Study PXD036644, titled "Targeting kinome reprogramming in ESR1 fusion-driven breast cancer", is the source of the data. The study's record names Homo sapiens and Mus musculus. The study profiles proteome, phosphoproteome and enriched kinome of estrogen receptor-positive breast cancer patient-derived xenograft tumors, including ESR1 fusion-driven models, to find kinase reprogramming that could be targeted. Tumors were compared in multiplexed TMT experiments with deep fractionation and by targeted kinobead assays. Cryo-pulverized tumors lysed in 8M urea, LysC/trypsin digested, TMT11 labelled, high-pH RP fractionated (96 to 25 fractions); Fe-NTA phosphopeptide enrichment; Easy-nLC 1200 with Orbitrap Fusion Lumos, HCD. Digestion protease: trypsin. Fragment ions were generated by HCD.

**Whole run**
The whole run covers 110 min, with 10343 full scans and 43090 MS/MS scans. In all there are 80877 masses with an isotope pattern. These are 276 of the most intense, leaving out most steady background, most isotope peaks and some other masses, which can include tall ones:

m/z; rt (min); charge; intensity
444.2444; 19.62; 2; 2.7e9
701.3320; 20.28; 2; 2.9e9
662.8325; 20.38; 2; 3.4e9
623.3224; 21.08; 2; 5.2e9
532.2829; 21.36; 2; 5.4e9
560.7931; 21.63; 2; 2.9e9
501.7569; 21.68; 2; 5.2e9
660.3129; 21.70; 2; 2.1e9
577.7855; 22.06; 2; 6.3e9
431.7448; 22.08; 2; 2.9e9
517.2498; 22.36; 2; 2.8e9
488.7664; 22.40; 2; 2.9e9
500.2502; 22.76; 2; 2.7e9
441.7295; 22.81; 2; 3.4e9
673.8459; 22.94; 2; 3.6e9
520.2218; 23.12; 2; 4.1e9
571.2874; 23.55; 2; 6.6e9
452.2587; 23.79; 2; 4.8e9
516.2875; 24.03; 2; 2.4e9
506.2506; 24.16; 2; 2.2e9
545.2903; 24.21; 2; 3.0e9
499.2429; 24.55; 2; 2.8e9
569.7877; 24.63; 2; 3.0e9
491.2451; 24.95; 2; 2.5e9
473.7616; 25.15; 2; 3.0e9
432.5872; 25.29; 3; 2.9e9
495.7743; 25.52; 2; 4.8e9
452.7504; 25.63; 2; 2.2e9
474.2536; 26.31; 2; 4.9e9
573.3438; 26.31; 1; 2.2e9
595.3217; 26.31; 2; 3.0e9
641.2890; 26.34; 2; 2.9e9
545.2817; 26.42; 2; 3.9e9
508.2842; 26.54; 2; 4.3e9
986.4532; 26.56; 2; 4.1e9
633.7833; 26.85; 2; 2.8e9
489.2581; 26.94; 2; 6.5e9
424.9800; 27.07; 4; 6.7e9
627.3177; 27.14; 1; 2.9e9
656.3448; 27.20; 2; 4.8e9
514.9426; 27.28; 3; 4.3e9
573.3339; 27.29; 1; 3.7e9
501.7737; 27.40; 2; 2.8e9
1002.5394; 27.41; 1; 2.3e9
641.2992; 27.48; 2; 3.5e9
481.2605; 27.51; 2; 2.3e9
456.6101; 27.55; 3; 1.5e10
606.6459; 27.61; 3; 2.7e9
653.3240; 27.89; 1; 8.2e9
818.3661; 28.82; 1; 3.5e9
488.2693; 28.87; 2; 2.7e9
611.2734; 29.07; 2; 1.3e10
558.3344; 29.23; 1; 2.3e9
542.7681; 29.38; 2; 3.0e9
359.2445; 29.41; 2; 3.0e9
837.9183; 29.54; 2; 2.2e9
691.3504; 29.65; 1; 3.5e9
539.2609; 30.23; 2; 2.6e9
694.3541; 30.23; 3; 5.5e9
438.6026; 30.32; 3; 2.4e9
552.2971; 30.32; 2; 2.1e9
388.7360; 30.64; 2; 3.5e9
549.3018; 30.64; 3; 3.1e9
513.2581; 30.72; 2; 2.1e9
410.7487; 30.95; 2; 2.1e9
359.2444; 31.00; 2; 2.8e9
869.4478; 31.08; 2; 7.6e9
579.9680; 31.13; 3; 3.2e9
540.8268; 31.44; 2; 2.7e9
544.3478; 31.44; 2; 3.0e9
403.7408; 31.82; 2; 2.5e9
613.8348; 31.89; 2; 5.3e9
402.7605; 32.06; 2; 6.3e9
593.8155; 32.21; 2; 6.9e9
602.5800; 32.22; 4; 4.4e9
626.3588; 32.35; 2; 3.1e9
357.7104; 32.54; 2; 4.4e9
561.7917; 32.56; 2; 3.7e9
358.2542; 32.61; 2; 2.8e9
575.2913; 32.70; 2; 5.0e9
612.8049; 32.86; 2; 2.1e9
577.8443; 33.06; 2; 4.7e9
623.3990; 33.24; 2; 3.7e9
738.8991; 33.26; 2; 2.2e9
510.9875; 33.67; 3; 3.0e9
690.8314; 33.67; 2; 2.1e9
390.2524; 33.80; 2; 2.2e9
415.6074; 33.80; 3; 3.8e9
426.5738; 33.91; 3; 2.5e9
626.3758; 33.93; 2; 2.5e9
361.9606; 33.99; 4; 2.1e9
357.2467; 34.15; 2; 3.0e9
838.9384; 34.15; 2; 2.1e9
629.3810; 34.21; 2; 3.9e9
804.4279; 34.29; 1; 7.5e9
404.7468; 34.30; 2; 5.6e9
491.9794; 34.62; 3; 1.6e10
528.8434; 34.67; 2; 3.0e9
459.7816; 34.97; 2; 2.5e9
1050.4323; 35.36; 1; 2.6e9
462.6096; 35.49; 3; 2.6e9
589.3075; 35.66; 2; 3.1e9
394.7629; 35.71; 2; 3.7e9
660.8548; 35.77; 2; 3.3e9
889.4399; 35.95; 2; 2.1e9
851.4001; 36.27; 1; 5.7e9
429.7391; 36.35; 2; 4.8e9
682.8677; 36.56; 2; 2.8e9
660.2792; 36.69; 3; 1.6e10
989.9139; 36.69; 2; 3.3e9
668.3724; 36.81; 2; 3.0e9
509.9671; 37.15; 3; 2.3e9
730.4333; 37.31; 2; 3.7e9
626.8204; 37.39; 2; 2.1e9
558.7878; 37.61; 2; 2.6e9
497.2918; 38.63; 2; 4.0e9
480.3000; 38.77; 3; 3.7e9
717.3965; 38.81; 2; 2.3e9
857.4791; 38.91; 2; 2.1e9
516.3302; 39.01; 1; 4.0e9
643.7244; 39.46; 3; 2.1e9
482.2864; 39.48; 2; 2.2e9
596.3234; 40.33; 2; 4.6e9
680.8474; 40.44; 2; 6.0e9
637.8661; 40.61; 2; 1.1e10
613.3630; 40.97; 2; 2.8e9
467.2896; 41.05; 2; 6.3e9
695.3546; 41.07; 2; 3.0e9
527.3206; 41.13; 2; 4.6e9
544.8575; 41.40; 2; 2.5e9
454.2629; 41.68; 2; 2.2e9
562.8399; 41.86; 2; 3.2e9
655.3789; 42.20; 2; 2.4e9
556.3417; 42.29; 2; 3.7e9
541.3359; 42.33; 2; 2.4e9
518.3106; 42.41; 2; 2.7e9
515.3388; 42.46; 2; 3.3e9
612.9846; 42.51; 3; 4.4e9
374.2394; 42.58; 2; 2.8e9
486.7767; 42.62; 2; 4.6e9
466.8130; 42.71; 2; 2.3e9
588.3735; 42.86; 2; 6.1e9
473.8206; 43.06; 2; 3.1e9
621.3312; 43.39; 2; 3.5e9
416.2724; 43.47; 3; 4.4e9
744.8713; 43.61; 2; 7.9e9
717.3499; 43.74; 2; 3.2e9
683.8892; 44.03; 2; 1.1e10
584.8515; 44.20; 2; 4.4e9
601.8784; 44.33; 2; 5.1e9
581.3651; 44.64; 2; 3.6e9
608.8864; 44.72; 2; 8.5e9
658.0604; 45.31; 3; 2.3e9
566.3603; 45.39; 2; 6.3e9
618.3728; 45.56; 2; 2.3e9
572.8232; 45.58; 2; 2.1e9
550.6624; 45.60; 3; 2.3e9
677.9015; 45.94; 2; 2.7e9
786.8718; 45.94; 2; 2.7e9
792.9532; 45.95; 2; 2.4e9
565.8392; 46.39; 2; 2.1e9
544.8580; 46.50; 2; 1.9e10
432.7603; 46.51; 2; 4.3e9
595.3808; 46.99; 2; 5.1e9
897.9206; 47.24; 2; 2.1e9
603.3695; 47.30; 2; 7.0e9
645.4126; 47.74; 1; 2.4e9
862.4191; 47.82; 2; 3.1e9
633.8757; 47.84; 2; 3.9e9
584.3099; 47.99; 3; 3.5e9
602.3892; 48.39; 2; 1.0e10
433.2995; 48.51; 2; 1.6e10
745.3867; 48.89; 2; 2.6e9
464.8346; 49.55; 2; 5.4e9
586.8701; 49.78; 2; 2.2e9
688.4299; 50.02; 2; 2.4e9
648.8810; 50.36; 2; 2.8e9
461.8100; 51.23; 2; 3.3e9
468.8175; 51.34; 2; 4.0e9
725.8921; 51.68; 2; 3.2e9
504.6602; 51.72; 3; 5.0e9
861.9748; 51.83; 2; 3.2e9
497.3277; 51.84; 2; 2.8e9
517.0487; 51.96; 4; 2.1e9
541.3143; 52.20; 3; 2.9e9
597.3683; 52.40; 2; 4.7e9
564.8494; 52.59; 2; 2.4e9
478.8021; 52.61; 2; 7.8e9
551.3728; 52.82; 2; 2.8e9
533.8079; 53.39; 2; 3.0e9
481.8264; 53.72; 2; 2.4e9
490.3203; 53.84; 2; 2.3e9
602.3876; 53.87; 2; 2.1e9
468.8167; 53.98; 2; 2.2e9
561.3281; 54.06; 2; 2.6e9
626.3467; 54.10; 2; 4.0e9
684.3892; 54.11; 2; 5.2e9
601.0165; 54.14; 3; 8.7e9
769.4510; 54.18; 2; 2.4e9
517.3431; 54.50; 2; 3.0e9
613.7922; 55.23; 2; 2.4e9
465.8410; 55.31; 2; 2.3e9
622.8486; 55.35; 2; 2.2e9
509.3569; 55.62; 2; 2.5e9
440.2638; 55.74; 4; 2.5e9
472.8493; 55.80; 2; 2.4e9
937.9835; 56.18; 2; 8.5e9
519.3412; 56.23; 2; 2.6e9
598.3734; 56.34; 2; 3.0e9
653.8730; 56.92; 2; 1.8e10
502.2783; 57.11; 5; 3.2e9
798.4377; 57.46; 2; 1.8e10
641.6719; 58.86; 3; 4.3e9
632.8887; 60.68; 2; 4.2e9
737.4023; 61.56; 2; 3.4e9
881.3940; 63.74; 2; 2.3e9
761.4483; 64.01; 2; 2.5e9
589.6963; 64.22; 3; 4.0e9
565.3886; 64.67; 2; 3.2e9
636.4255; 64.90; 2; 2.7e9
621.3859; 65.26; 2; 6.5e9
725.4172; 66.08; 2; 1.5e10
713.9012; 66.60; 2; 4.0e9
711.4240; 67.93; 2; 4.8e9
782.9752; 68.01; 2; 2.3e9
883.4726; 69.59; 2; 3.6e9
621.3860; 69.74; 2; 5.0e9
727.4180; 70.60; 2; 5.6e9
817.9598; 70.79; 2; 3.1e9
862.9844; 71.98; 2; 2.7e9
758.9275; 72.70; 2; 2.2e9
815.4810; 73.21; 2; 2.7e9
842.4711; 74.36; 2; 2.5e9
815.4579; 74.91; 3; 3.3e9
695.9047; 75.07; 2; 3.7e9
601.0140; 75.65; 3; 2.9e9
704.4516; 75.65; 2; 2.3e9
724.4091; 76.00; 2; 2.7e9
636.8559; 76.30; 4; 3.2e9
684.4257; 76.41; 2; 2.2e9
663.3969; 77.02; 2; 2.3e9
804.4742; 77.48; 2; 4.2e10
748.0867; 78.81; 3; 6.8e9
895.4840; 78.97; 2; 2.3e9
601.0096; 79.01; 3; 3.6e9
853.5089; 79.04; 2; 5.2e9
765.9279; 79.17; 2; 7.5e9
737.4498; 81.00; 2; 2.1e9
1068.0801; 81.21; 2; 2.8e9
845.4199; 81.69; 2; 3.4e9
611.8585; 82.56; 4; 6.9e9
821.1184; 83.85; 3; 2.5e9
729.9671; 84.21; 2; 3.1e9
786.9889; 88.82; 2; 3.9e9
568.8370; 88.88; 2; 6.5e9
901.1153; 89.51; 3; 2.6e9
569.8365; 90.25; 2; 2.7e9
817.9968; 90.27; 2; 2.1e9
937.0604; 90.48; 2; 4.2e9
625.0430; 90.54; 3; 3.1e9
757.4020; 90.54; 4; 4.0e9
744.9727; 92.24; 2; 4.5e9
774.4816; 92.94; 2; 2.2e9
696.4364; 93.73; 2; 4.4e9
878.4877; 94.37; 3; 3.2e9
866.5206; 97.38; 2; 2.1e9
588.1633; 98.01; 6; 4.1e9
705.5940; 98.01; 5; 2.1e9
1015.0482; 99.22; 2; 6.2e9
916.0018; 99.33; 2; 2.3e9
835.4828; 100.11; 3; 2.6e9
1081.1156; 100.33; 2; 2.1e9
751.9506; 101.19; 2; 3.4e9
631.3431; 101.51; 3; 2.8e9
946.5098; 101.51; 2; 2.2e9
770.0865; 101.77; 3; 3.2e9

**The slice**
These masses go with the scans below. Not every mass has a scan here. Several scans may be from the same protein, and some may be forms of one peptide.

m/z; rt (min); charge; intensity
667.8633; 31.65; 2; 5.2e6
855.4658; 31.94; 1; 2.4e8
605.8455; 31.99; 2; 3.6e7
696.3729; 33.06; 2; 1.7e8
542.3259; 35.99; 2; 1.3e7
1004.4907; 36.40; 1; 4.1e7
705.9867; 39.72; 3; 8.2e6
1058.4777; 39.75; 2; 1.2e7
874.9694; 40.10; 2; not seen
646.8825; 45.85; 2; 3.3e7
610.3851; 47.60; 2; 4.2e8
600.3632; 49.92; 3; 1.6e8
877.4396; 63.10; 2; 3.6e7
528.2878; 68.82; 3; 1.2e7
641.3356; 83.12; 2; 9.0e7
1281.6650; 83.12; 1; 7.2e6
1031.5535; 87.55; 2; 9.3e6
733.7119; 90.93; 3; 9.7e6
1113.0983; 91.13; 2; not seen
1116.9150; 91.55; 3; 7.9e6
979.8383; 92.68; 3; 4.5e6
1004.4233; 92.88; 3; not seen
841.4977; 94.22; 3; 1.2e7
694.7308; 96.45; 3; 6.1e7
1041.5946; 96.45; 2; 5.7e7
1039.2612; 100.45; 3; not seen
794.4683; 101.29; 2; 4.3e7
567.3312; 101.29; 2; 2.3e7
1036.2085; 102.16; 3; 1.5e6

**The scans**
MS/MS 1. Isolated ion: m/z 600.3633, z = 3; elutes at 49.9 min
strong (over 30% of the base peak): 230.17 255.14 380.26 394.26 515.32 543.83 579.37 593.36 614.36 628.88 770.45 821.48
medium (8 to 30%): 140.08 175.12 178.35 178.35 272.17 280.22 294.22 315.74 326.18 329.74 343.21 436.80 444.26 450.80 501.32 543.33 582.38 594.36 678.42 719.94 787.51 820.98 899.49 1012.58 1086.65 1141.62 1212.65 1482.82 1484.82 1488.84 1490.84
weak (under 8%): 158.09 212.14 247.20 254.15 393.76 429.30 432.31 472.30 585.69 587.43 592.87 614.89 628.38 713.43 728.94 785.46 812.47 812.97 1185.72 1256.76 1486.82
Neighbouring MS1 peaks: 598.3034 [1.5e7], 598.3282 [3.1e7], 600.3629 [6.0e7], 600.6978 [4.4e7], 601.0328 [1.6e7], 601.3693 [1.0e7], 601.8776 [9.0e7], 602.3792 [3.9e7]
Explained peaks: [(175.12, "y1 +R"), (272.17, "y2 +P"), (343.21, "y3 +A"), (444.26, "y4 +T"), (543.33, "y5 +V"), (614.36, "y6 +A"), (713.43, "y7 +V"), (770.45, "y8 +G"), (899.49, "y9 +E"), (1012.58, "y10 +L"), (1141.62, "y11 +E"), (1212.65, "y12 +A"), (587.43, "b1 +[TMT6plex]-K[TMT6plex]"), (294.22, "b1²⁺"), (329.74, "b2²⁺ +A"), (787.51, "b3 +E"), (394.26, "b3²⁺"), (450.80, "b4²⁺ +L"), (515.32, "b5²⁺ +E"), (1086.65, "b6 +G"), (543.83, "b6²⁺"), (1185.72, "b7 +V"), (593.36, "b7²⁺"), (1256.76, "b8 +A"), (628.88, "b8²⁺"), (678.42, "b9²⁺ +V"), (728.94, "b10²⁺ +T"), (158.09, "y1-NH3"), (255.14, "y2-NH3"), (326.18, "y3-NH3"), (719.94, "b10-H2O²⁺"), (594.36, "parent-H2O³⁺"), (230.17, "intact tag")]
Best hit: [TMT6plex]-K[TMT6plex]AELEGVAVTAPR, probability 0.99

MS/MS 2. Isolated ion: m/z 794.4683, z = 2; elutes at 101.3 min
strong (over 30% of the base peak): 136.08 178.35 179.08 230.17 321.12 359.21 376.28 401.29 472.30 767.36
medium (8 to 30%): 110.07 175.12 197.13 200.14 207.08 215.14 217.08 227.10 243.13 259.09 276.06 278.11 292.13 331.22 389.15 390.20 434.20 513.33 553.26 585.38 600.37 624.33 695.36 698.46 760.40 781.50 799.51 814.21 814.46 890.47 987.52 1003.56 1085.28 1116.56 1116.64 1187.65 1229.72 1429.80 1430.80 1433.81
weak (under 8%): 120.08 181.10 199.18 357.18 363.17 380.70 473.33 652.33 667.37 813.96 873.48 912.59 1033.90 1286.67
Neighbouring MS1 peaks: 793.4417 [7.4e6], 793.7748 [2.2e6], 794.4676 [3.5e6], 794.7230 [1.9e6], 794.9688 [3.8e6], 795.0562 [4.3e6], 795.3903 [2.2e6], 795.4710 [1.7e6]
Explained peaks: [(175.12, "y1 +R"), (401.29, "y3 +LI"), (890.47, "y7"), (1003.56, "y8 +L"), (1116.64, "y9 +I"), (1229.72, "y10 +L"), (359.21, "b1 +[TMT6plex]-E"), (472.30, "b2 +L"), (585.38, "b3 +I"), (698.46, "b4 +L"), (799.51, "b5 +T"), (912.59, "b6 +L"), (1187.65, "b8 +C[Carbamidomethyl]D"), (781.50, "b5-H2O"), (331.22, "a1"), (389.15, "LC[Carbamidomethyl]D internal"), (230.17, "intact tag")]
Best hit: [TMT6plex]-ELILTLC[Carbamidomethyl]DLIR, probability 0.99

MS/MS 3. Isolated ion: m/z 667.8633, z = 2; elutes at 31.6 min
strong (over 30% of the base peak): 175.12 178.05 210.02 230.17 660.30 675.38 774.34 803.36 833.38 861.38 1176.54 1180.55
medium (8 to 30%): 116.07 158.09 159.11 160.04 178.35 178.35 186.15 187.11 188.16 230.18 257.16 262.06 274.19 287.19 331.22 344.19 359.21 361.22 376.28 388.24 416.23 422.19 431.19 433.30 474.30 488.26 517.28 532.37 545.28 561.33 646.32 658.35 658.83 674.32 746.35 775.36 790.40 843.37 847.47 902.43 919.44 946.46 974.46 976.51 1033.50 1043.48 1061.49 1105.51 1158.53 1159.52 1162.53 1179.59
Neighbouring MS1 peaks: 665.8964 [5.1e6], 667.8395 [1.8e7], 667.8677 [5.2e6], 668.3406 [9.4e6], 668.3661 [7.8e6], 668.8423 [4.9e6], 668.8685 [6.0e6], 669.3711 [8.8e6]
Explained peaks: [(376.28, "y1 +K[TMT6plex]"), (433.30, "y2 +G"), (532.37, "y3 +V"), (847.47, "y6 +GEE"), (976.51, "y7 +E"), (359.21, "b1 +[TMT6plex]-E"), (488.26, "b2 +E"), (545.28, "b3 +G"), (674.32, "b4 +E"), (803.36, "b5 +E"), (902.43, "b6 +V"), (331.22, "a1"), (517.28, "a3"), (646.32, "a4"), (775.36, "a5"), (230.17, "intact tag")]
Best hit: [TMT6plex]-EEGEEVGK[TMT6plex], probability 0.90
Looks chimeric with: [TMT6plex]-GEEDNSLSVR [z=2] - y1 175.12, y2 274.19, y3 361.22, b2 416.23, y4 474.30, y5 561.33, b4 660.30, y6 675.38, b5 774.34, y7 790.40, b6 861.38, y8 919.44, b7 974.46, b8 1061.49

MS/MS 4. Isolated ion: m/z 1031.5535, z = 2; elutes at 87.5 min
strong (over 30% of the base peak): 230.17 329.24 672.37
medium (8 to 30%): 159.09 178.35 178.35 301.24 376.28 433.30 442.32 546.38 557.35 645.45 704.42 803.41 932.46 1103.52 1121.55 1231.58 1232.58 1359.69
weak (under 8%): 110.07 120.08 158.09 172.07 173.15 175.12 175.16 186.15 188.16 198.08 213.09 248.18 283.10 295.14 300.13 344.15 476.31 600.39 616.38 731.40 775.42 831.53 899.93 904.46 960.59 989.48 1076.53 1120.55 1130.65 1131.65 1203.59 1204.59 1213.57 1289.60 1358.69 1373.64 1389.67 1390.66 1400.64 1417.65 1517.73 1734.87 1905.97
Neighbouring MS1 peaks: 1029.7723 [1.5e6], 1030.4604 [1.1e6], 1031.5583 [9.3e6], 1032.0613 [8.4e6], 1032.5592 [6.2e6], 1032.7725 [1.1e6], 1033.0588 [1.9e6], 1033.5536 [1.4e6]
Explained peaks: [(376.28, "y1 +K[TMT6plex]"), (433.30, "y2 +G"), (546.38, "y3 +L"), (645.45, "y4 +V"), (831.53, "y5 +W"), (1130.65, "y8 +GNQ"), (329.24, "b1 +[TMT6plex]-V"), (442.32, "b2 +L"), (557.35, "b3 +D"), (672.37, "b4 +D"), (803.41, "b5 +M"), (932.46, "b6 +E"), (989.48, "b7 +G"), (1103.52, "b8 +N"), (1231.58, "b9 +Q"), (1417.65, "b10 +W"), (1213.57, "b9-H2O"), (1400.64, "b10-NH3"), (301.24, "a1"), (775.42, "a5"), (904.46, "a6"), (1203.59, "a9"), (1389.67, "a10"), (172.07, "GN internal"), (300.13, "GNQ internal"), (344.15, "LDD internal"), (159.09, "Imm-W"), (230.17, "intact tag"), (1131.65, "y8 M+1"), (1232.58, "b9 M+1"), (1390.66, "a10 M+1")]
Best hit: [TMT6plex]-VLDDMEGNQWVLGK[TMT6plex], probability 0.99

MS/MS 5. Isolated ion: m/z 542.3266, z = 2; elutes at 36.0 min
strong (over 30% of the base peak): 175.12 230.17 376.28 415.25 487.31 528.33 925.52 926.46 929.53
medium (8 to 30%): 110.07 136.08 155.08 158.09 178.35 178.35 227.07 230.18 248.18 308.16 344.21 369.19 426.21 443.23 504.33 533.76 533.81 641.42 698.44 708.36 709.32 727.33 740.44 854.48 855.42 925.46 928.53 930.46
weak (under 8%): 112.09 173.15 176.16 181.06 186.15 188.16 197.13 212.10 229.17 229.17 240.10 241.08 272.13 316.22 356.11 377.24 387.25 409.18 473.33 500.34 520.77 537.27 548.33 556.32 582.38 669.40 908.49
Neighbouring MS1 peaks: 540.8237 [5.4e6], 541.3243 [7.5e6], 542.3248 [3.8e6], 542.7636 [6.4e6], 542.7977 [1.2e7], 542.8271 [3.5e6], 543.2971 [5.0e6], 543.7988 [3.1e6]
Explained peaks: [(175.12, "y1 +R"), (443.23, "y4 +GPN"), (556.32, "y5 +I"), (669.40, "y6 +L"), (740.44, "y7 +A"), (344.21, "b1 +[TMT6plex]-N"), (415.25, "b2 +A"), (528.33, "b3 +L"), (641.42, "b4 +I"), (698.44, "b5 +G"), (158.09, "y1-NH3"), (272.13, "y2-NH3"), (369.19, "y3-NH3"), (426.21, "y4-NH3"), (316.22, "a1"), (387.25, "a2"), (500.34, "a3"), (533.81, "parent-NH3²⁺"), (112.09, "Imm-R-NH3"), (230.17, "intact tag")]
Best hit: [TMT6plex]-NALIGPNR, probability 0.99

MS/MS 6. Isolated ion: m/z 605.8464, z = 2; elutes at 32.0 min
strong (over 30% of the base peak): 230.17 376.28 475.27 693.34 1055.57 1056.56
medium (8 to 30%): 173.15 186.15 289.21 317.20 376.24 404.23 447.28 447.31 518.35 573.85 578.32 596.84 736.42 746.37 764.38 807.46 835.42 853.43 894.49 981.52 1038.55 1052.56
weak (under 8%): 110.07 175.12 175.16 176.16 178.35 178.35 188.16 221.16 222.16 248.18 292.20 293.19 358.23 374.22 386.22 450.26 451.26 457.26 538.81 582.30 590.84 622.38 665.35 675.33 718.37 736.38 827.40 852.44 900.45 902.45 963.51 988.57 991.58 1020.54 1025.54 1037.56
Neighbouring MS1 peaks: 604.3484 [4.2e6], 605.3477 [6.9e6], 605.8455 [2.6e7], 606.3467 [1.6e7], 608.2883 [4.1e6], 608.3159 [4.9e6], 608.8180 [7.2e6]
Explained peaks: [(376.28, "y1 +K[TMT6plex]"), (447.31, "y2 +A"), (518.35, "y3 +A"), (736.42, "y5 +MS"), (807.46, "y6 +A"), (894.49, "y7 +S"), (317.20, "b1 +[TMT6plex]-S"), (404.23, "b2 +S"), (475.27, "b3 +A"), (693.34, "b5 +MS"), (764.38, "b6 +A"), (835.42, "b7 +A"), (386.22, "b2-H2O"), (457.26, "b3-H2O"), (675.33, "b5-H2O"), (746.37, "b6-H2O"), (289.21, "a1"), (376.24, "a2"), (447.28, "a3"), (665.35, "a5"), (736.38, "a6"), (596.84, "parent-H2O²⁺"), (230.17, "intact tag")]
Best hit: [TMT6plex]-SSAMSAAK[TMT6plex], probability 0.99

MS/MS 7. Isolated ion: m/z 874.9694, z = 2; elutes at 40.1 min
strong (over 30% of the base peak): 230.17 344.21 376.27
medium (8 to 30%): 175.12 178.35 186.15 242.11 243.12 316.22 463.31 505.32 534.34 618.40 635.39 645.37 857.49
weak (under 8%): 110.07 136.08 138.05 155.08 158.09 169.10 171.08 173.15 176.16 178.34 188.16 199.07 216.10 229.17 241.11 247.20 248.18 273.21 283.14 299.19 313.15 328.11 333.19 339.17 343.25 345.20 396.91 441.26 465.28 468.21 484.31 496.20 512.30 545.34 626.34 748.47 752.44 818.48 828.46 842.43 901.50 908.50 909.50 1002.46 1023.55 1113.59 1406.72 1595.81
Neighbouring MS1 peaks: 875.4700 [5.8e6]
Explained peaks: [(376.27, "y1 +K[TMT6plex]"), (463.31, "y2 +S"), (534.34, "y3 +A"), (635.39, "y4 +T"), (748.47, "y5 +L"), (908.50, "y6 +C[Carbamidomethyl]"), (344.21, "b1 +[TMT6plex]-N"), (441.26, "b2 +P"), (512.30, "b3 +A"), (626.34, "b4 +N"), (316.22, "a1"), (484.31, "a3"), (283.14, "PAN internal"), (230.17, "intact tag")]
Best hit: [TMT6plex]-NPANTNC[Carbamidomethyl]LTASK[TMT6plex], probability 0.99

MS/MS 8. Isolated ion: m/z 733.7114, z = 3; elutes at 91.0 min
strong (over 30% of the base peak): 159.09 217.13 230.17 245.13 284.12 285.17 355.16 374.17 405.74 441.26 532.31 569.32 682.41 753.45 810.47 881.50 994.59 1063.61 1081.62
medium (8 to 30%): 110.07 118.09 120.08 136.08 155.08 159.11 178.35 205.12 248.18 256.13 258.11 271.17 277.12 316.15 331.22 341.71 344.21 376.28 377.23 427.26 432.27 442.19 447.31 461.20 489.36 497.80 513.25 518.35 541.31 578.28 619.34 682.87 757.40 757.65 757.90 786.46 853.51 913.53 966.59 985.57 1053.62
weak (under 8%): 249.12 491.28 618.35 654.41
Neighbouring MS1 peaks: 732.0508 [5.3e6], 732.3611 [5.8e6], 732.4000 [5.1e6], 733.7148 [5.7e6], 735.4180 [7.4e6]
Explained peaks: [(118.09, "y1 +V"), (205.12, "y2 +S"), (578.28, "y5 +PFE"), (331.22, "b1 +[TMT6plex]-T"), (432.27, "b2 +T"), (569.32, "b3 +H"), (285.17, "b3²⁺"), (682.41, "b4 +L"), (341.71, "b4²⁺"), (753.45, "b5 +A"), (377.23, "b5²⁺"), (810.47, "b6 +G"), (405.74, "b6²⁺"), (881.50, "b7 +A"), (441.26, "b7²⁺"), (994.59, "b8 +L"), (497.80, "b8²⁺"), (1081.62, "b9 +S"), (541.31, "b9²⁺"), (618.35, "b11²⁺ +PG"), (682.87, "b12²⁺ +E"), (316.15, "y3-H2O"), (1063.61, "b9-H2O"), (532.31, "b9-H2O²⁺"), (654.41, "a4"), (853.51, "a7"), (966.59, "a8"), (1053.62, "a9"), (155.08, "PG internal"), (217.13, "PF-CO internal"), (245.13, "PF internal"), (249.12, "FE-CO internal"), (258.11, "GEA internal"), (277.12, "FE internal"), (284.12, "PGE internal"), (355.16, "PGEA internal"), (374.17, "PFE internal"), (461.20, "PFES internal"), (110.07, "Imm-H"), (120.08, "Imm-F"), (159.09, "Imm-W"), (230.17, "intact tag")]
Best hit: [TMT6plex]-TTHLAGALSPGEAWPFESV, probability 0.99

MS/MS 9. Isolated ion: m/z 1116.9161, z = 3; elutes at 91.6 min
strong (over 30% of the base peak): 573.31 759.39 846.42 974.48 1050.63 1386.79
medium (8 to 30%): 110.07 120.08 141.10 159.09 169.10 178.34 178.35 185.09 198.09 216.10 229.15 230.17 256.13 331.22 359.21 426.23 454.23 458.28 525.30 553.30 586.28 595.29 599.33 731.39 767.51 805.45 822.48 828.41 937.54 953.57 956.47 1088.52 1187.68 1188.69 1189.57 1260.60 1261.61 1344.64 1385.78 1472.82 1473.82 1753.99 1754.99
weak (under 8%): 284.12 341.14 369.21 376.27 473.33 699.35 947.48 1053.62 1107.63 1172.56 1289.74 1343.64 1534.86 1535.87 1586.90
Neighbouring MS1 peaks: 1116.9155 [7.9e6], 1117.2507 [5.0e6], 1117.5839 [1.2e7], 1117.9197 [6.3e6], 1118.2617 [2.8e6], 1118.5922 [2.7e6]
Explained peaks: [(229.15, "y2 +PL"), (767.51, "y7"), (953.57, "y9 +GE"), (1050.63, "y10 +P"), (1187.68, "y11 +H"), (1385.78, "y13 +PT"), (1472.82, "y14 +S"), (1753.99, "y17 +PAI"), (359.21, "b1 +[TMT6plex]-E"), (458.28, "b2 +V"), (573.31, "b3 +D"), (759.39, "b4 +W"), (846.42, "b5 +S"), (974.48, "b6 +Q"), (1088.52, "b7 +N"), (1189.57, "b8 +T"), (1260.60, "b9 +A"), (828.41, "b5-H2O"), (956.47, "b6-H2O"), (1343.64, "b10-H2O"), (331.22, "a1"), (731.39, "a4"), (141.10, "PA-CO internal"), (169.10, "PA internal"), (185.09, "SP internal"), (198.09, "SQ-H2O internal"), (216.10, "SQ internal"), (256.13, "SPA internal"), (284.12, "PGE internal"), (341.14, "PGEG internal"), (369.21, "SPAI internal"), (454.23, "PGEGL internal"), (553.30, "PGEGLV internal"), (110.07, "Imm-H"), (120.08, "Imm-F"), (159.09, "Imm-W"), (230.17, "intact tag"), (1188.69, "y11 M+1"), (1261.61, "b9 M+1"), (1344.64, "b10-H2O M+1"), (1386.79, "y13 M+1"), (1473.82, "y14 M+1"), (1754.99, "y17 M+1")]
Best hit: [TMT6plex]-EVDWSQNTATFSPAISPTHPGEGLVLRPL, probability 0.99

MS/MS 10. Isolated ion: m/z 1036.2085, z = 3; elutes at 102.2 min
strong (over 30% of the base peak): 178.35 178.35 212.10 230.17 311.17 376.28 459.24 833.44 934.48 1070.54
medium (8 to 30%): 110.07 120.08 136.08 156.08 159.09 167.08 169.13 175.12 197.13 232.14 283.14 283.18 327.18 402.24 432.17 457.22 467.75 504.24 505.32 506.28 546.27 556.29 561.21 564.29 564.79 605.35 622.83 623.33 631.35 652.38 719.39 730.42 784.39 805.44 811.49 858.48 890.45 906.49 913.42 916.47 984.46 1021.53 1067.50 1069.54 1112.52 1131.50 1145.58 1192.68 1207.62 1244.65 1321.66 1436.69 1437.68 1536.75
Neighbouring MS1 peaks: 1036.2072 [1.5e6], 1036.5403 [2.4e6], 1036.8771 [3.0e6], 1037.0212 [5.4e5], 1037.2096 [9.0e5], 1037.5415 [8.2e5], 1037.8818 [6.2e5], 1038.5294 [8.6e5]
Explained peaks: [(175.12, "y1 +R"), (232.14, "y2 +G"), (402.24, "y4 +GI"), (631.35, "y6 +TQ"), (730.42, "y7 +V"), (858.48, "y8 +Q"), (1021.53, "y9 +Y"), (1207.62, "y10 +W"), (1321.66, "y11 +N"), (1436.69, "y12 +D"), (506.28, "b2 +[TMT6plex]-EF"), (605.35, "b3 +V"), (719.39, "b5 +GG"), (833.44, "b6 +N"), (934.48, "b7 +T"), (1145.58, "b9 +PN"), (1244.65, "b10 +V"), (916.47, "b7-H2O"), (805.44, "a6"), (906.49, "a7"), (311.17, "PNV internal"), (120.08, "Imm-F"), (136.08, "Imm-Y"), (159.09, "Imm-W"), (230.17, "intact tag"), (1437.68, "y12 M+1")]
Best hit: [TMT6plex]-EFVGGNTPNVLTLVDNWYQVTQGIGR, probability 0.99

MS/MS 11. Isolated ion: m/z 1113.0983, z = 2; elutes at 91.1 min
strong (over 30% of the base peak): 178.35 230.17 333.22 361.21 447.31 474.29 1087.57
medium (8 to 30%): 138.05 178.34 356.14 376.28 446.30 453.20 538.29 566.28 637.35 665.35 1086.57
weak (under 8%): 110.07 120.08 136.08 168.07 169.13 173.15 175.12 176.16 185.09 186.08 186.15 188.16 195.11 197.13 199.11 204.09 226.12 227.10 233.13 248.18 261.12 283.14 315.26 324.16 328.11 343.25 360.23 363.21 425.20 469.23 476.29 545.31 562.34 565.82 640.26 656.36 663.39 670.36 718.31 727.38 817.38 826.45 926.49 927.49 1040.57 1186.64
Explained peaks: [(376.28, "y1 +K[TMT6plex]"), (447.31, "y2 +A"), (562.34, "y3 +D"), (663.39, "y4 +T"), (826.45, "y5 +Y"), (1086.57, "y7 +PY"), (361.21, "b1 +[TMT6plex]-M"), (474.29, "b2 +L"), (926.49, "b6"), (545.31, "y3-NH3"), (333.22, "a1"), (446.30, "a2"), (324.16, "PPE internal"), (356.14, "PEE internal"), (453.20, "PPEE internal"), (469.23, "PEEL internal"), (566.28, "PPEEL internal"), (640.26, "PYYTD internal"), (665.35, "PPEELV internal"), (136.08, "Imm-Y"), (230.17, "intact tag"), (927.49, "b6 M+1"), (1087.57, "y7 M+1")]
Best hit: [TMT6plex]-MLPPEELVPYYTDAK[TMT6plex] at M+1, probability 0.99

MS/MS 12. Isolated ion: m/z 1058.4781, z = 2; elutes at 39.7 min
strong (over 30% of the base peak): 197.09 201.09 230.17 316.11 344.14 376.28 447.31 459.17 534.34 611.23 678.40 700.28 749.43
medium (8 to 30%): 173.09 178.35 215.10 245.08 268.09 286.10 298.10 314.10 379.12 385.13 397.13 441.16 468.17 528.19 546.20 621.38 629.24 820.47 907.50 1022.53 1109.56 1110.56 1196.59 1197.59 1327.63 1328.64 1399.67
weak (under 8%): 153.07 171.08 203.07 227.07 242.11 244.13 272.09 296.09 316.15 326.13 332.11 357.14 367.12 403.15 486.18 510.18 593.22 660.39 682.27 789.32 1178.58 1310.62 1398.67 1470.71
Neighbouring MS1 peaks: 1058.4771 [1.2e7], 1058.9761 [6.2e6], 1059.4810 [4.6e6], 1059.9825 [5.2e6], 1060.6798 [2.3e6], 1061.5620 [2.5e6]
Explained peaks: [(376.28, "y1 +K[TMT6plex]"), (447.31, "y2 +A"), (534.34, "y3 +S"), (621.38, "y4 +S"), (678.40, "y5 +G"), (749.43, "y6 +A"), (820.47, "y7 +A"), (907.50, "y8 +S"), (1022.53, "y9 +D"), (1109.56, "y10 +S"), (1196.59, "y11 +S"), (1327.63, "y12 +M"), (1398.67, "y13 +A"), (215.10, "b2 +[Acetyl]-TA"), (344.14, "b3 +E"), (459.17, "b4 +D"), (546.20, "b5 +S"), (789.32, "b8 +TAA"), (660.39, "y5-H2O"), (1178.58, "y11-H2O"), (197.09, "b2-H2O"), (326.13, "b3-H2O"), (441.16, "b4-H2O"), (528.19, "b5-H2O"), (629.24, "b6-H2O"), (700.28, "b7-H2O"), (316.15, "a3"), (173.09, "TA internal"), (201.09, "AE internal"), (203.07, "DS internal"), (227.07, "ED-H2O internal"), (244.13, "TAA internal"), (245.08, "ED internal"), (298.10, "AED-H2O internal"), (314.10, "EDS-H2O internal"), (316.11, "AED internal"), (332.11, "EDS internal"), (403.15, "AEDS internal"), (230.17, "intact tag"), (1110.56, "y10 M+1"), (1197.59, "y11 M+1"), (1328.64, "y12 M+1")]
Best hit: [Acetyl]-TAEDSTAAMSSDSAAGSSAK[TMT6plex], probability 0.99

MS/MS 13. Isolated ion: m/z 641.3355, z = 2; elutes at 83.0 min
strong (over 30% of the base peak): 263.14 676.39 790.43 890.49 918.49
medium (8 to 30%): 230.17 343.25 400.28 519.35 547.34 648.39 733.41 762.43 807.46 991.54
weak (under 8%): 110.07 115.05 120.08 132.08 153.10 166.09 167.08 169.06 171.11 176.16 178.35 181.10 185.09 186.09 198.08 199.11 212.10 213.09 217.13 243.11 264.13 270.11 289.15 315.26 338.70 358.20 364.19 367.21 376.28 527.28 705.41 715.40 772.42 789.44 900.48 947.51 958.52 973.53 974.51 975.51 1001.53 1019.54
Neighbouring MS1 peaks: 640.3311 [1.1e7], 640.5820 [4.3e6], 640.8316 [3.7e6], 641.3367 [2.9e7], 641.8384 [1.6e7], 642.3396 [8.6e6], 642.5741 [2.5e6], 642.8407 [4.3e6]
Explained peaks: [(166.09, "y1 +F"), (263.14, "y2 +P"), (364.19, "y3 +T"), (343.25, "b1 +[TMT6plex]-L"), (400.28, "b2 +G"), (547.34, "b3 +F"), (676.39, "b4 +E"), (733.41, "b5 +G"), (790.43, "b6 +G"), (918.49, "b7 +Q"), (1019.54, "b8 +T"), (715.40, "b5-H2O"), (772.42, "b6-H2O"), (900.48, "b7-H2O"), (1001.53, "b8-H2O"), (315.26, "a1"), (519.35, "a3"), (648.39, "a4"), (705.41, "a5"), (762.43, "a6"), (890.49, "a7"), (991.54, "a8"), (115.05, "GG internal"), (171.11, "TP-CO internal"), (181.10, "TP-H2O internal"), (186.09, "GQ internal"), (199.11, "TP internal"), (243.11, "GGQ internal"), (120.08, "Imm-F"), (230.17, "intact tag")]
Best hit: [TMT6plex]-LGFEGGQTPF, probability 0.99

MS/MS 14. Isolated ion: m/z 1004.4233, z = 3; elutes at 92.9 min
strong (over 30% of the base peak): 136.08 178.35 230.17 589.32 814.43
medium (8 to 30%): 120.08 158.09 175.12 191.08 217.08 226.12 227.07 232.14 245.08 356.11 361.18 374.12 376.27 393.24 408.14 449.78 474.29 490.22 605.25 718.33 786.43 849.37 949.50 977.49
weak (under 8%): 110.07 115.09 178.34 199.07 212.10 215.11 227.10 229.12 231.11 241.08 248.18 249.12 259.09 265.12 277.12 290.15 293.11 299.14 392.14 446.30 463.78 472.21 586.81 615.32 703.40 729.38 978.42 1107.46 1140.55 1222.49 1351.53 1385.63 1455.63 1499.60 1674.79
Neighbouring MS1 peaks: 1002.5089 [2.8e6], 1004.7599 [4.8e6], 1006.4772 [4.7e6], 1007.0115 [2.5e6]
Explained peaks: [(175.12, "y1 +R"), (232.14, "y2 +G"), (361.18, "y3 +E"), (490.22, "y4 +E"), (605.25, "y5 +D"), (718.33, "y6 +L"), (849.37, "y7 +M"), (978.42, "y8 +E"), (1107.46, "y9 +E"), (1222.49, "y10 +D"), (1351.53, "y11 +E"), (474.29, "b2 +[TMT6plex]-PF"), (589.32, "b3 +D"), (814.43, "b5 +PQ"), (977.49, "b6 +Y"), (1140.55, "b7 +Y"), (158.09, "y1-NH3"), (215.11, "y2-NH3"), (472.21, "y4-H2O"), (446.30, "a2"), (786.43, "a5"), (949.50, "a6"), (217.08, "ED-CO internal"), (226.12, "PQ internal"), (227.07, "ED-H2O internal"), (229.12, "LD internal"), (241.08, "EE-H2O internal"), (245.08, "ED internal"), (249.12, "EF-CO internal"), (259.09, "EE internal"), (265.12, "YE-CO internal"), (277.12, "EF internal"), (293.11, "YE internal"), (356.11, "EDE-H2O internal"), (374.12, "EDE internal"), (392.14, "DEF internal"), (408.14, "YED internal"), (120.08, "Imm-F"), (136.08, "Imm-Y"), (230.17, "intact tag")]
Best hit: [TMT6plex]-PFDPQYYEDEFEDEEMLDEEGR, probability 0.99

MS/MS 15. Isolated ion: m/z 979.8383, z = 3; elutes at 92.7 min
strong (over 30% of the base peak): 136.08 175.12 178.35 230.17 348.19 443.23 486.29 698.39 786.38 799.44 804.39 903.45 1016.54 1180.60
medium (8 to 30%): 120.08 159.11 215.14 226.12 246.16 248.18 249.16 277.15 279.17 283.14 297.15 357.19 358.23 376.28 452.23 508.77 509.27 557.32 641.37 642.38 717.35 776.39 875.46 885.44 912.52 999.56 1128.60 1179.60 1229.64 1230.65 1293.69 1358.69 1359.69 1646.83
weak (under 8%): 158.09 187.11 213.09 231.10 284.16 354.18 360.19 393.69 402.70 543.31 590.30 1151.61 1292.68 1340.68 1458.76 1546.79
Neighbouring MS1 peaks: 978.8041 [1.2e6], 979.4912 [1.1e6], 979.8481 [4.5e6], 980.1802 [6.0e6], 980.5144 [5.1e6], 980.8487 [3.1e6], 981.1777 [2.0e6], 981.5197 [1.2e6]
Explained peaks: [(175.12, "y1 +R"), (246.16, "y2 +A"), (641.37, "y6"), (698.39, "y7 +G"), (799.44, "y8 +T"), (912.52, "y9 +L"), (999.56, "y10 +S"), (1128.60, "y11 +E"), (1229.64, "y12 +T"), (1358.69, "y13 +E"), (358.23, "b1 +[TMT6plex]-Q"), (486.29, "b3 +GA"), (557.32, "b4 +A"), (717.35, "b5 +C[Carbamidomethyl]"), (804.39, "b6 +S"), (903.45, "b7 +V"), (1016.54, "b8 +L"), (1179.60, "b9 +Y"), (1292.68, "b10 +L"), (158.09, "y1-NH3"), (1340.68, "y13-H2O"), (786.38, "b6-H2O"), (885.44, "b7-H2O"), (776.39, "a6"), (875.46, "a7"), (1151.61, "a9"), (159.11, "SV-CO internal"), (187.11, "SV internal"), (213.09, "ET-H2O internal"), (215.14, "LT internal"), (226.12, "PQ internal"), (231.10, "ET internal"), (249.16, "LY-CO internal"), (277.15, "LY internal"), (283.14, "GPQ internal"), (297.15, "PQA internal"), (354.18, "GPQA internal"), (136.08, "Imm-Y"), (230.17, "intact tag"), (1180.60, "b9 M+1"), (1230.65, "y12 M+1"), (1293.69, "b10 M+1"), (1359.69, "y13 M+1")]
Best hit: [TMT6plex]-QGAAC[Carbamidomethyl]SVLYLTSVETESLTGPQAVAR, probability 0.99

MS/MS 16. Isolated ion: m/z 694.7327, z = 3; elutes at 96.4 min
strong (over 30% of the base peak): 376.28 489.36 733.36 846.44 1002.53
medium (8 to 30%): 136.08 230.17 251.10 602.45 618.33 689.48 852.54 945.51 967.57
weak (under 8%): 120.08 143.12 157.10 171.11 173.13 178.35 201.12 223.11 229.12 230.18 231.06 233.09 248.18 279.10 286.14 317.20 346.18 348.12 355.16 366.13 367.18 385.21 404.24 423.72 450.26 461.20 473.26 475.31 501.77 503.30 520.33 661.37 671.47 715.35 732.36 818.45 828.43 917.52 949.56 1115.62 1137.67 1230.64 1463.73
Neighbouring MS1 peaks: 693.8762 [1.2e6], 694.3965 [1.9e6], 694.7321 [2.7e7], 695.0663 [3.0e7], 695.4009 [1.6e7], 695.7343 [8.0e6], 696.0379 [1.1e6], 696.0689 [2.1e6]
Explained peaks: [(376.28, "y1 +K[TMT6plex]"), (489.36, "y2 +L"), (602.45, "y3 +L"), (689.48, "y4 +S"), (852.54, "y5 +Y"), (967.57, "y6 +D"), (1137.67, "y8 +GI"), (317.20, "b1 +[TMT6plex]-S"), (404.24, "b2 +S"), (503.30, "b3 +V"), (618.33, "b4 +D"), (733.36, "b5 +D"), (846.44, "b6 +L"), (945.51, "b7 +V"), (1002.53, "b8 +G"), (1115.62, "b9 +I"), (1230.64, "b10 +D"), (671.47, "y4-H2O"), (949.56, "y6-H2O"), (715.35, "b5-H2O"), (828.43, "b6-H2O"), (475.31, "a3"), (818.45, "a6"), (917.52, "a7"), (143.12, "GI-CO internal"), (157.10, "VG internal"), (171.11, "GI internal"), (173.13, "SL-CO internal"), (201.12, "SL internal"), (223.11, "YS-CO internal"), (229.12, "DL internal"), (231.06, "DD internal"), (233.09, "YS-H2O internal"), (251.10, "YS internal"), (279.10, "DY internal"), (286.14, "GID internal"), (348.12, "DYS-H2O internal"), (366.13, "DYS internal"), (385.21, "DLVG internal"), (136.08, "Imm-Y"), (230.17, "intact tag")]
Best hit: [TMT6plex]-SSVDDLVGIDYSLLK[TMT6plex], probability 0.90

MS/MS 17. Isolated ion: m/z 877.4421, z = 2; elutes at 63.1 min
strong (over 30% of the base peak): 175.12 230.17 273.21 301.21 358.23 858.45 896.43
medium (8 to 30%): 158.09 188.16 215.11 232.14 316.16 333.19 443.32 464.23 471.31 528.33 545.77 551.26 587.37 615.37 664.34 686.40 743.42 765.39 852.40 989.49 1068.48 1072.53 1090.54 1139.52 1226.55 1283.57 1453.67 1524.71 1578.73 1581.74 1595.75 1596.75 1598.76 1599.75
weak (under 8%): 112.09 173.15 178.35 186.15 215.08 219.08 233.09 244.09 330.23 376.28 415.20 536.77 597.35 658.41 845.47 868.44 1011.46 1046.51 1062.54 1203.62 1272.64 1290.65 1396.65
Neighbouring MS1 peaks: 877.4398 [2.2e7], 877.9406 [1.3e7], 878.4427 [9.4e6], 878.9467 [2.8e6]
Explained peaks: [(175.12, "y1 +R"), (232.14, "y2 +G"), (333.19, "y3 +T"), (464.23, "y4 +M"), (551.26, "y5 +S"), (664.34, "y6 +L"), (765.39, "y7 +T"), (896.43, "y8 +M"), (1011.46, "y9 +D"), (1068.48, "y10 +G"), (1139.52, "y11 +A"), (1226.55, "y12 +S"), (1283.57, "y13 +G"), (1396.65, "y14 +L"), (1453.67, "y15 +G"), (301.21, "b1 +[TMT6plex]-A"), (358.23, "b2 +G"), (471.31, "b3 +L"), (528.33, "b4 +G"), (615.37, "b5 +S"), (686.40, "b6 +A"), (743.42, "b7 +G"), (858.45, "b8 +D"), (989.49, "b9 +M"), (1090.54, "b10 +T"), (1203.62, "b11 +L"), (1290.65, "b12 +S"), (158.09, "y1-NH3"), (215.11, "y2-NH3"), (316.16, "y3-NH3"), (597.35, "b5-H2O"), (1072.53, "b10-H2O"), (1272.64, "b12-H2O"), (273.21, "a1"), (330.23, "a2"), (443.32, "a3"), (587.37, "a5"), (658.41, "a6"), (1062.54, "a10"), (868.44, "parent-H2O²⁺"), (215.08, "MT-H2O internal"), (219.08, "SM internal"), (233.09, "MT internal"), (244.09, "AGD internal"), (112.09, "Imm-R-NH3"), (230.17, "intact tag")]
Best hit: [TMT6plex]-AGLGSAGDMTLSMTGR, probability 0.99

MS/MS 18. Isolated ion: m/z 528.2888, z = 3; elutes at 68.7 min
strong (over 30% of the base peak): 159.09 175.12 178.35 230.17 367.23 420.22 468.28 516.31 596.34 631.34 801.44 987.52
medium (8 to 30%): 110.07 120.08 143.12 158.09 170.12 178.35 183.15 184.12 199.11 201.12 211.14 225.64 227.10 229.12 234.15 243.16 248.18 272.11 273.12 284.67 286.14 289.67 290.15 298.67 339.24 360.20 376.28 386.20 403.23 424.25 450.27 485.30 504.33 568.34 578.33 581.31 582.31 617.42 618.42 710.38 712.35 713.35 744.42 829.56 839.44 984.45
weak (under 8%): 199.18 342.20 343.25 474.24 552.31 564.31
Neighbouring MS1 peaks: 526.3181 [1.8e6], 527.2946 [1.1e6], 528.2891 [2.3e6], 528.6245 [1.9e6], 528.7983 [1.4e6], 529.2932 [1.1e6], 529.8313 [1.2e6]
Explained peaks: [(175.12, "y1 +R"), (290.15, "y2 +D"), (403.23, "y3 +L"), (516.31, "y4 +L"), (631.34, "y5 +D"), (744.42, "y6 +L"), (801.44, "y7 +G"), (987.52, "y8 +W"), (367.23, "b1 +[TMT6plex]-H"), (184.12, "b1²⁺"), (468.28, "b2 +T"), (596.34, "b3 +Q"), (298.67, "b3²⁺"), (839.44, "b5 +WG"), (420.22, "b5²⁺"), (158.09, "y1-NH3"), (273.12, "y2-NH3"), (386.20, "y3-NH3"), (450.27, "b2-H2O"), (225.64, "b2-H2O²⁺"), (578.33, "b3-H2O"), (289.67, "b3-H2O²⁺"), (339.24, "a1"), (568.34, "a3"), (201.12, "LD-CO internal"), (229.12, "LD internal"), (286.14, "GLD internal"), (342.20, "LDL internal"), (110.07, "Imm-H"), (159.09, "Imm-W"), (230.17, "intact tag")]
Best hit: [TMT6plex]-HTQWGLDLLDR, probability 0.99

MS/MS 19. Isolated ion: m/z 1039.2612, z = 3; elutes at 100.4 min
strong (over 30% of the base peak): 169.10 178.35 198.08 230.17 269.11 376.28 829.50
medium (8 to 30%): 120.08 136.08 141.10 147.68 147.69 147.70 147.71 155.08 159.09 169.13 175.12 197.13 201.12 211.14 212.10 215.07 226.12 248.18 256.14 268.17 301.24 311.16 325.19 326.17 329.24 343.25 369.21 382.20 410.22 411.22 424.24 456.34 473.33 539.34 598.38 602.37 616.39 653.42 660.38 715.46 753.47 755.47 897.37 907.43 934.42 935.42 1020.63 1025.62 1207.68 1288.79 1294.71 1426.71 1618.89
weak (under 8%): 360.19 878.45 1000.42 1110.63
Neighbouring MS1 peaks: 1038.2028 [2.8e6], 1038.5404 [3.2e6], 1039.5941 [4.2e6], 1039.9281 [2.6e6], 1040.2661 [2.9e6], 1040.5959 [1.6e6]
Explained peaks: [(175.12, "y1 +R"), (1110.63, "y11"), (1207.68, "y12 +P"), (1294.71, "y13 +S"), (1618.89, "y16 +PNL"), (329.24, "b1 +[TMT6plex]-V"), (616.39, "b4 +LSS"), (715.46, "b5 +V"), (829.50, "b6 +N"), (1025.62, "b8 +PV"), (598.38, "b4-H2O"), (301.24, "a1"), (136.08, "Imm-Y"), (230.17, "intact tag")]
Best hit: [TMT6plex]-VLSSVNPVPVYIPNLSPPANAGITLPTR, probability 0.90

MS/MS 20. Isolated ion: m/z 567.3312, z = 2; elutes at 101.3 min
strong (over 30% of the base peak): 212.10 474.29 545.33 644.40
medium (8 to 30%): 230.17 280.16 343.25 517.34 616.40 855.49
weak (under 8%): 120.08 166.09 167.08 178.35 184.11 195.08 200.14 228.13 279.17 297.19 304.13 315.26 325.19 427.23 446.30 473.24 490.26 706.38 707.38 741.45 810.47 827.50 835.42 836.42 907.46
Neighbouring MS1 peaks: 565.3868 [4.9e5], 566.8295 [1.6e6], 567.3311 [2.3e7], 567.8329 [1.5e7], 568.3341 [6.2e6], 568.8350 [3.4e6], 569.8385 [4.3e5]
Explained peaks: [(166.09, "y1 +F"), (279.17, "y2 +L"), (490.26, "y4 +PN"), (343.25, "b1 +[TMT6plex]-L"), (474.29, "b2 +M"), (545.33, "b3 +A"), (644.40, "b4 +V"), (741.45, "b5 +P"), (855.49, "b6 +N"), (473.24, "y4-NH3"), (315.26, "a1"), (446.30, "a2"), (517.34, "a3"), (616.40, "a4"), (827.50, "a6"), (184.11, "PN-CO internal"), (200.14, "NL-CO internal"), (212.10, "PN internal"), (228.13, "NL internal"), (325.19, "PNL internal"), (120.08, "Imm-F"), (230.17, "intact tag")]
Best hit: [TMT6plex]-LMAVPNLF, probability 0.99

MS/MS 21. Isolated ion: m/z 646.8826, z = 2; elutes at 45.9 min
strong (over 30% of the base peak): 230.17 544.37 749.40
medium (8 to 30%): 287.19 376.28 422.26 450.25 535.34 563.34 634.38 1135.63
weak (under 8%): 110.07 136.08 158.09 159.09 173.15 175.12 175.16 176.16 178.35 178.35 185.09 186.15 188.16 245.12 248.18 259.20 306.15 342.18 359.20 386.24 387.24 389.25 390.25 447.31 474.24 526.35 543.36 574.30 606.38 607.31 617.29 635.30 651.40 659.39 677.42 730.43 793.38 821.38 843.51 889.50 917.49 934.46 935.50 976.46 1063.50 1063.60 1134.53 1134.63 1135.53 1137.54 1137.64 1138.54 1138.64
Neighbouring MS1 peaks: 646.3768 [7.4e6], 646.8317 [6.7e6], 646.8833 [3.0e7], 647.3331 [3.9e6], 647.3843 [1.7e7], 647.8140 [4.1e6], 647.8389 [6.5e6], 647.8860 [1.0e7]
Explained peaks: [(376.28, "y1 +K[TMT6plex]"), (447.31, "y2 +A"), (544.37, "y3 +P"), (659.39, "y4 +D"), (730.43, "y5 +A"), (843.51, "y6 +L"), (422.26, "y6²⁺"), (287.19, "b1 +[TMT6plex]-G"), (450.25, "b2 +Y"), (563.34, "b3 +L"), (634.38, "b4 +A"), (749.40, "b5 +D"), (917.49, "b7 +PA"), (526.35, "y3-H2O"), (259.20, "a1"), (535.34, "a3"), (606.38, "a4"), (889.50, "a7"), (136.08, "Imm-Y"), (230.17, "intact tag")]
Best hit: [TMT6plex]-GYLADPAK[TMT6plex], probability 0.99

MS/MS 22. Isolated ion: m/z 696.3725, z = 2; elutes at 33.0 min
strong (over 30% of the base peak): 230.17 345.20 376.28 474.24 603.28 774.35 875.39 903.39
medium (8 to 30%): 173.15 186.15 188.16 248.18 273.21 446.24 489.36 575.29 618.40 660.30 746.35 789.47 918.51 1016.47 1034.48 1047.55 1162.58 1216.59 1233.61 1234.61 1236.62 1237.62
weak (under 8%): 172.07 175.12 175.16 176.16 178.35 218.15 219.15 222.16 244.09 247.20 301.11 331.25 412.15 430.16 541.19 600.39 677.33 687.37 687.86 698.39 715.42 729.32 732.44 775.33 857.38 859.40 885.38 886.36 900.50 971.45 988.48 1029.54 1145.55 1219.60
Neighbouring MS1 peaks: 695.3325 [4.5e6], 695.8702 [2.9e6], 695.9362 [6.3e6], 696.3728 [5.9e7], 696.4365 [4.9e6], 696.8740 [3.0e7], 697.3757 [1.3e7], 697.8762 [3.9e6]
Explained peaks: [(376.28, "y1 +K[TMT6plex]"), (489.36, "y2 +I"), (618.40, "y3 +E"), (732.44, "y4 +N"), (789.47, "y5 +G"), (918.51, "y6 +E"), (1047.55, "y7 +E"), (345.20, "b1 +[TMT6plex]-D"), (474.24, "b2 +E"), (603.28, "b3 +E"), (660.30, "b4 +G"), (774.35, "b5 +N"), (903.39, "b6 +E"), (1016.47, "b7 +I"), (600.39, "y3-H2O"), (715.42, "y4-NH3"), (900.50, "y6-H2O"), (1029.54, "y7-H2O"), (885.38, "b6-H2O"), (886.36, "b6-NH3"), (446.24, "a2"), (575.29, "a3"), (746.35, "a5"), (875.39, "a6"), (988.48, "a7"), (687.37, "parent-H2O²⁺"), (687.86, "parent-NH3²⁺"), (172.07, "GN internal"), (244.09, "NE internal"), (301.11, "EGN internal"), (430.16, "EEGN internal"), (230.17, "intact tag")]
Best hit: [TMT6plex]-DEEGNEIK[TMT6plex], probability 0.99

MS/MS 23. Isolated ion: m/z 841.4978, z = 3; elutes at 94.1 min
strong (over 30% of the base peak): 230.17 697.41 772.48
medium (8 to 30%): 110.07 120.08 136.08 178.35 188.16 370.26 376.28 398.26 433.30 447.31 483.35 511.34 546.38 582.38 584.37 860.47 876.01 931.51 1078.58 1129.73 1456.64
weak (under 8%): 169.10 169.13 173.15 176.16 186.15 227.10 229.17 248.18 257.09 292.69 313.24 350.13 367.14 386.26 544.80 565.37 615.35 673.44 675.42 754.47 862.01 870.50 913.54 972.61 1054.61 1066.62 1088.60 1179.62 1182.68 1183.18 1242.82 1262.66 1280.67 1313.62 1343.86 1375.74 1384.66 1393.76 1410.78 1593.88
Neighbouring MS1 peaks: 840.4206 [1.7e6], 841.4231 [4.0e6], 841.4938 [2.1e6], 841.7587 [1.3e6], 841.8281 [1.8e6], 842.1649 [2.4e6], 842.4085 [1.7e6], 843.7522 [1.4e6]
Explained peaks: [(376.28, "y1 +K[TMT6plex]"), (433.30, "y2 +G"), (546.38, "y3 +L"), (675.42, "y4 +E"), (772.48, "y5 +P"), (1129.73, "y6 +K[TMT6plex]"), (565.37, "y6²⁺"), (1242.82, "y7 +L"), (1343.86, "y8 +T"), (913.54, "y12²⁺"), (398.26, "b2 +[TMT6plex]-PA"), (511.34, "b3 +I"), (582.38, "b4 +A"), (697.41, "b5 +D"), (860.47, "b6 +Y"), (931.51, "b7 +A"), (1078.58, "b8 +F"), (1179.62, "b9 +T"), (1280.67, "b10 +T"), (1393.76, "b11 +L"), (876.01, "b12²⁺ +K[TMT6plex]"), (754.47, "y5-H2O"), (1054.61, "y15-NH3²⁺"), (1262.66, "b10-H2O"), (1375.74, "b11-H2O"), (370.26, "a2"), (483.35, "a3"), (227.10, "PE internal"), (350.13, "ADY internal"), (673.44, "TTLK[TMT6plex] internal"), (120.08, "Imm-F"), (136.08, "Imm-Y"), (230.17, "intact tag")]
Best hit: [TMT6plex]-PAIADYAFTTLK[TMT6plex]PELGK[TMT6plex], probability 0.99

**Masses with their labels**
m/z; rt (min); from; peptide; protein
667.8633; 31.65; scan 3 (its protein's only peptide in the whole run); [TMT6plex]-EEGEEVGK[TMT6plex]; Ccdc12 (rests on one peptide)
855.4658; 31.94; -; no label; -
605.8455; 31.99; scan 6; [TMT6plex]-SSAMSAAK[TMT6plex]; MDH1
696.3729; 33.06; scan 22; [TMT6plex]-DEEGNEIK[TMT6plex]; LEO1
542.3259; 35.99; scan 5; [TMT6plex]-NALIGPNR; RBM47
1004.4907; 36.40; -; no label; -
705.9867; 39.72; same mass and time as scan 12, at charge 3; [Acetyl]-TAEDSTAAMSSDSAAGSSAK[TMT6plex]; RBM47
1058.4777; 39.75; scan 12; [Acetyl]-TAEDSTAAMSSDSAAGSSAK[TMT6plex]; RBM47
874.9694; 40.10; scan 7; [TMT6plex]-NPANTNC[Carbamidomethyl]LTASK[TMT6plex]; MDH1
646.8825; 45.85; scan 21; [TMT6plex]-GYLADPAK[TMT6plex]; MRPL15
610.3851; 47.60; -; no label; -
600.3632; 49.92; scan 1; [TMT6plex]-K[TMT6plex]AELEGVAVTAPR; CCDC9
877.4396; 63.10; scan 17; [TMT6plex]-AGLGSAGDMTLSMTGR; CCDC9
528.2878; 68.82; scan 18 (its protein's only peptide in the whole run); [TMT6plex]-HTQWGLDLLDR; TRIP10 (rests on one peptide)
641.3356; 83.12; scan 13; [TMT6plex]-LGFEGGQTPF; MRPL15
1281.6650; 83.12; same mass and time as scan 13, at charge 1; [TMT6plex]-LGFEGGQTPF; MRPL15
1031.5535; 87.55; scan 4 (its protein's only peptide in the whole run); [TMT6plex]-VLDDMEGNQWVLGK[TMT6plex]; VRK2 (rests on one peptide)
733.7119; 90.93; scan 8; [TMT6plex]-TTHLAGALSPGEAWPFESV; CCDC9
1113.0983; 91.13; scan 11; [TMT6plex]-MLPPEELVPYYTDAK[TMT6plex] at M+1; MRPL15
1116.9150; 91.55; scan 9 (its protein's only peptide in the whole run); [TMT6plex]-EVDWSQNTATFSPAISPTHPGEGLVLRPL; GNPNAT1 (rests on one peptide)
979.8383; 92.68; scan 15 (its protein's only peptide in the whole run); [TMT6plex]-QGAAC[Carbamidomethyl]SVLYLTSVETESLTGPQAVAR; TNS2 (rests on one peptide)
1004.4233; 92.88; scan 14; [TMT6plex]-PFDPQYYEDEFEDEEMLDEEGR; LEO1
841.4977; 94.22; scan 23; [TMT6plex]-PAIADYAFTTLK[TMT6plex]PELGK[TMT6plex]; GTPBP10
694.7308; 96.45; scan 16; [TMT6plex]-SSVDDLVGIDYSLLK[TMT6plex]; Pltp
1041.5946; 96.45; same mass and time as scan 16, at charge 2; [TMT6plex]-SSVDDLVGIDYSLLK[TMT6plex]; Pltp
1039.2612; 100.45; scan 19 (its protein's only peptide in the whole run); [TMT6plex]-VLSSVNPVPVYIPNLSPPANAGITLPTR; ZNF532 (rests on one peptide)
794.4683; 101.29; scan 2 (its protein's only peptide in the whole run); [TMT6plex]-ELILTLC[Carbamidomethyl]DLIR; MECR (rests on one peptide)
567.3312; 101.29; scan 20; [TMT6plex]-LMAVPNLF; PLPBP
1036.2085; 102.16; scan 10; [TMT6plex]-EFVGGNTPNVLTLVDNWYQVTQGIGR; APOL2

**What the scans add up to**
- Scans 1, 8 and 17: 3 peptides of Coiled-coil domain-containing protein 9 (CCDC9, Q9Y3X0, Homo sapiens). These scans cover residues 44-56, 244-259 and 513-531 of its 531 residues.
- Scans 5 and 12: 2 peptides of RNA-binding protein 47 (RBM47, A0AV96, Homo sapiens). These scans cover residues 2-21 and 362-369 of its 593 residues.
- Scans 6 and 7: 2 peptides of Malate dehydrogenase, cytoplasmic (MDH1, P40925, Homo sapiens). These scans cover residues 131-142 and 241-248 of its 334 residues.
- Scans 11, 13 and 21: 3 peptides of Large ribosomal subunit protein uL15m (MRPL15, Q9P015, Homo sapiens). These scans cover residues 65-74, 204-218 and 221-228 of its 296 residues.
- Scans 14 and 22: 2 peptides of RNA polymerase-associated protein LEO1 (LEO1, Q8WVC0, Homo sapiens). These scans cover residues 388-409 and 427-434 of its 666 residues.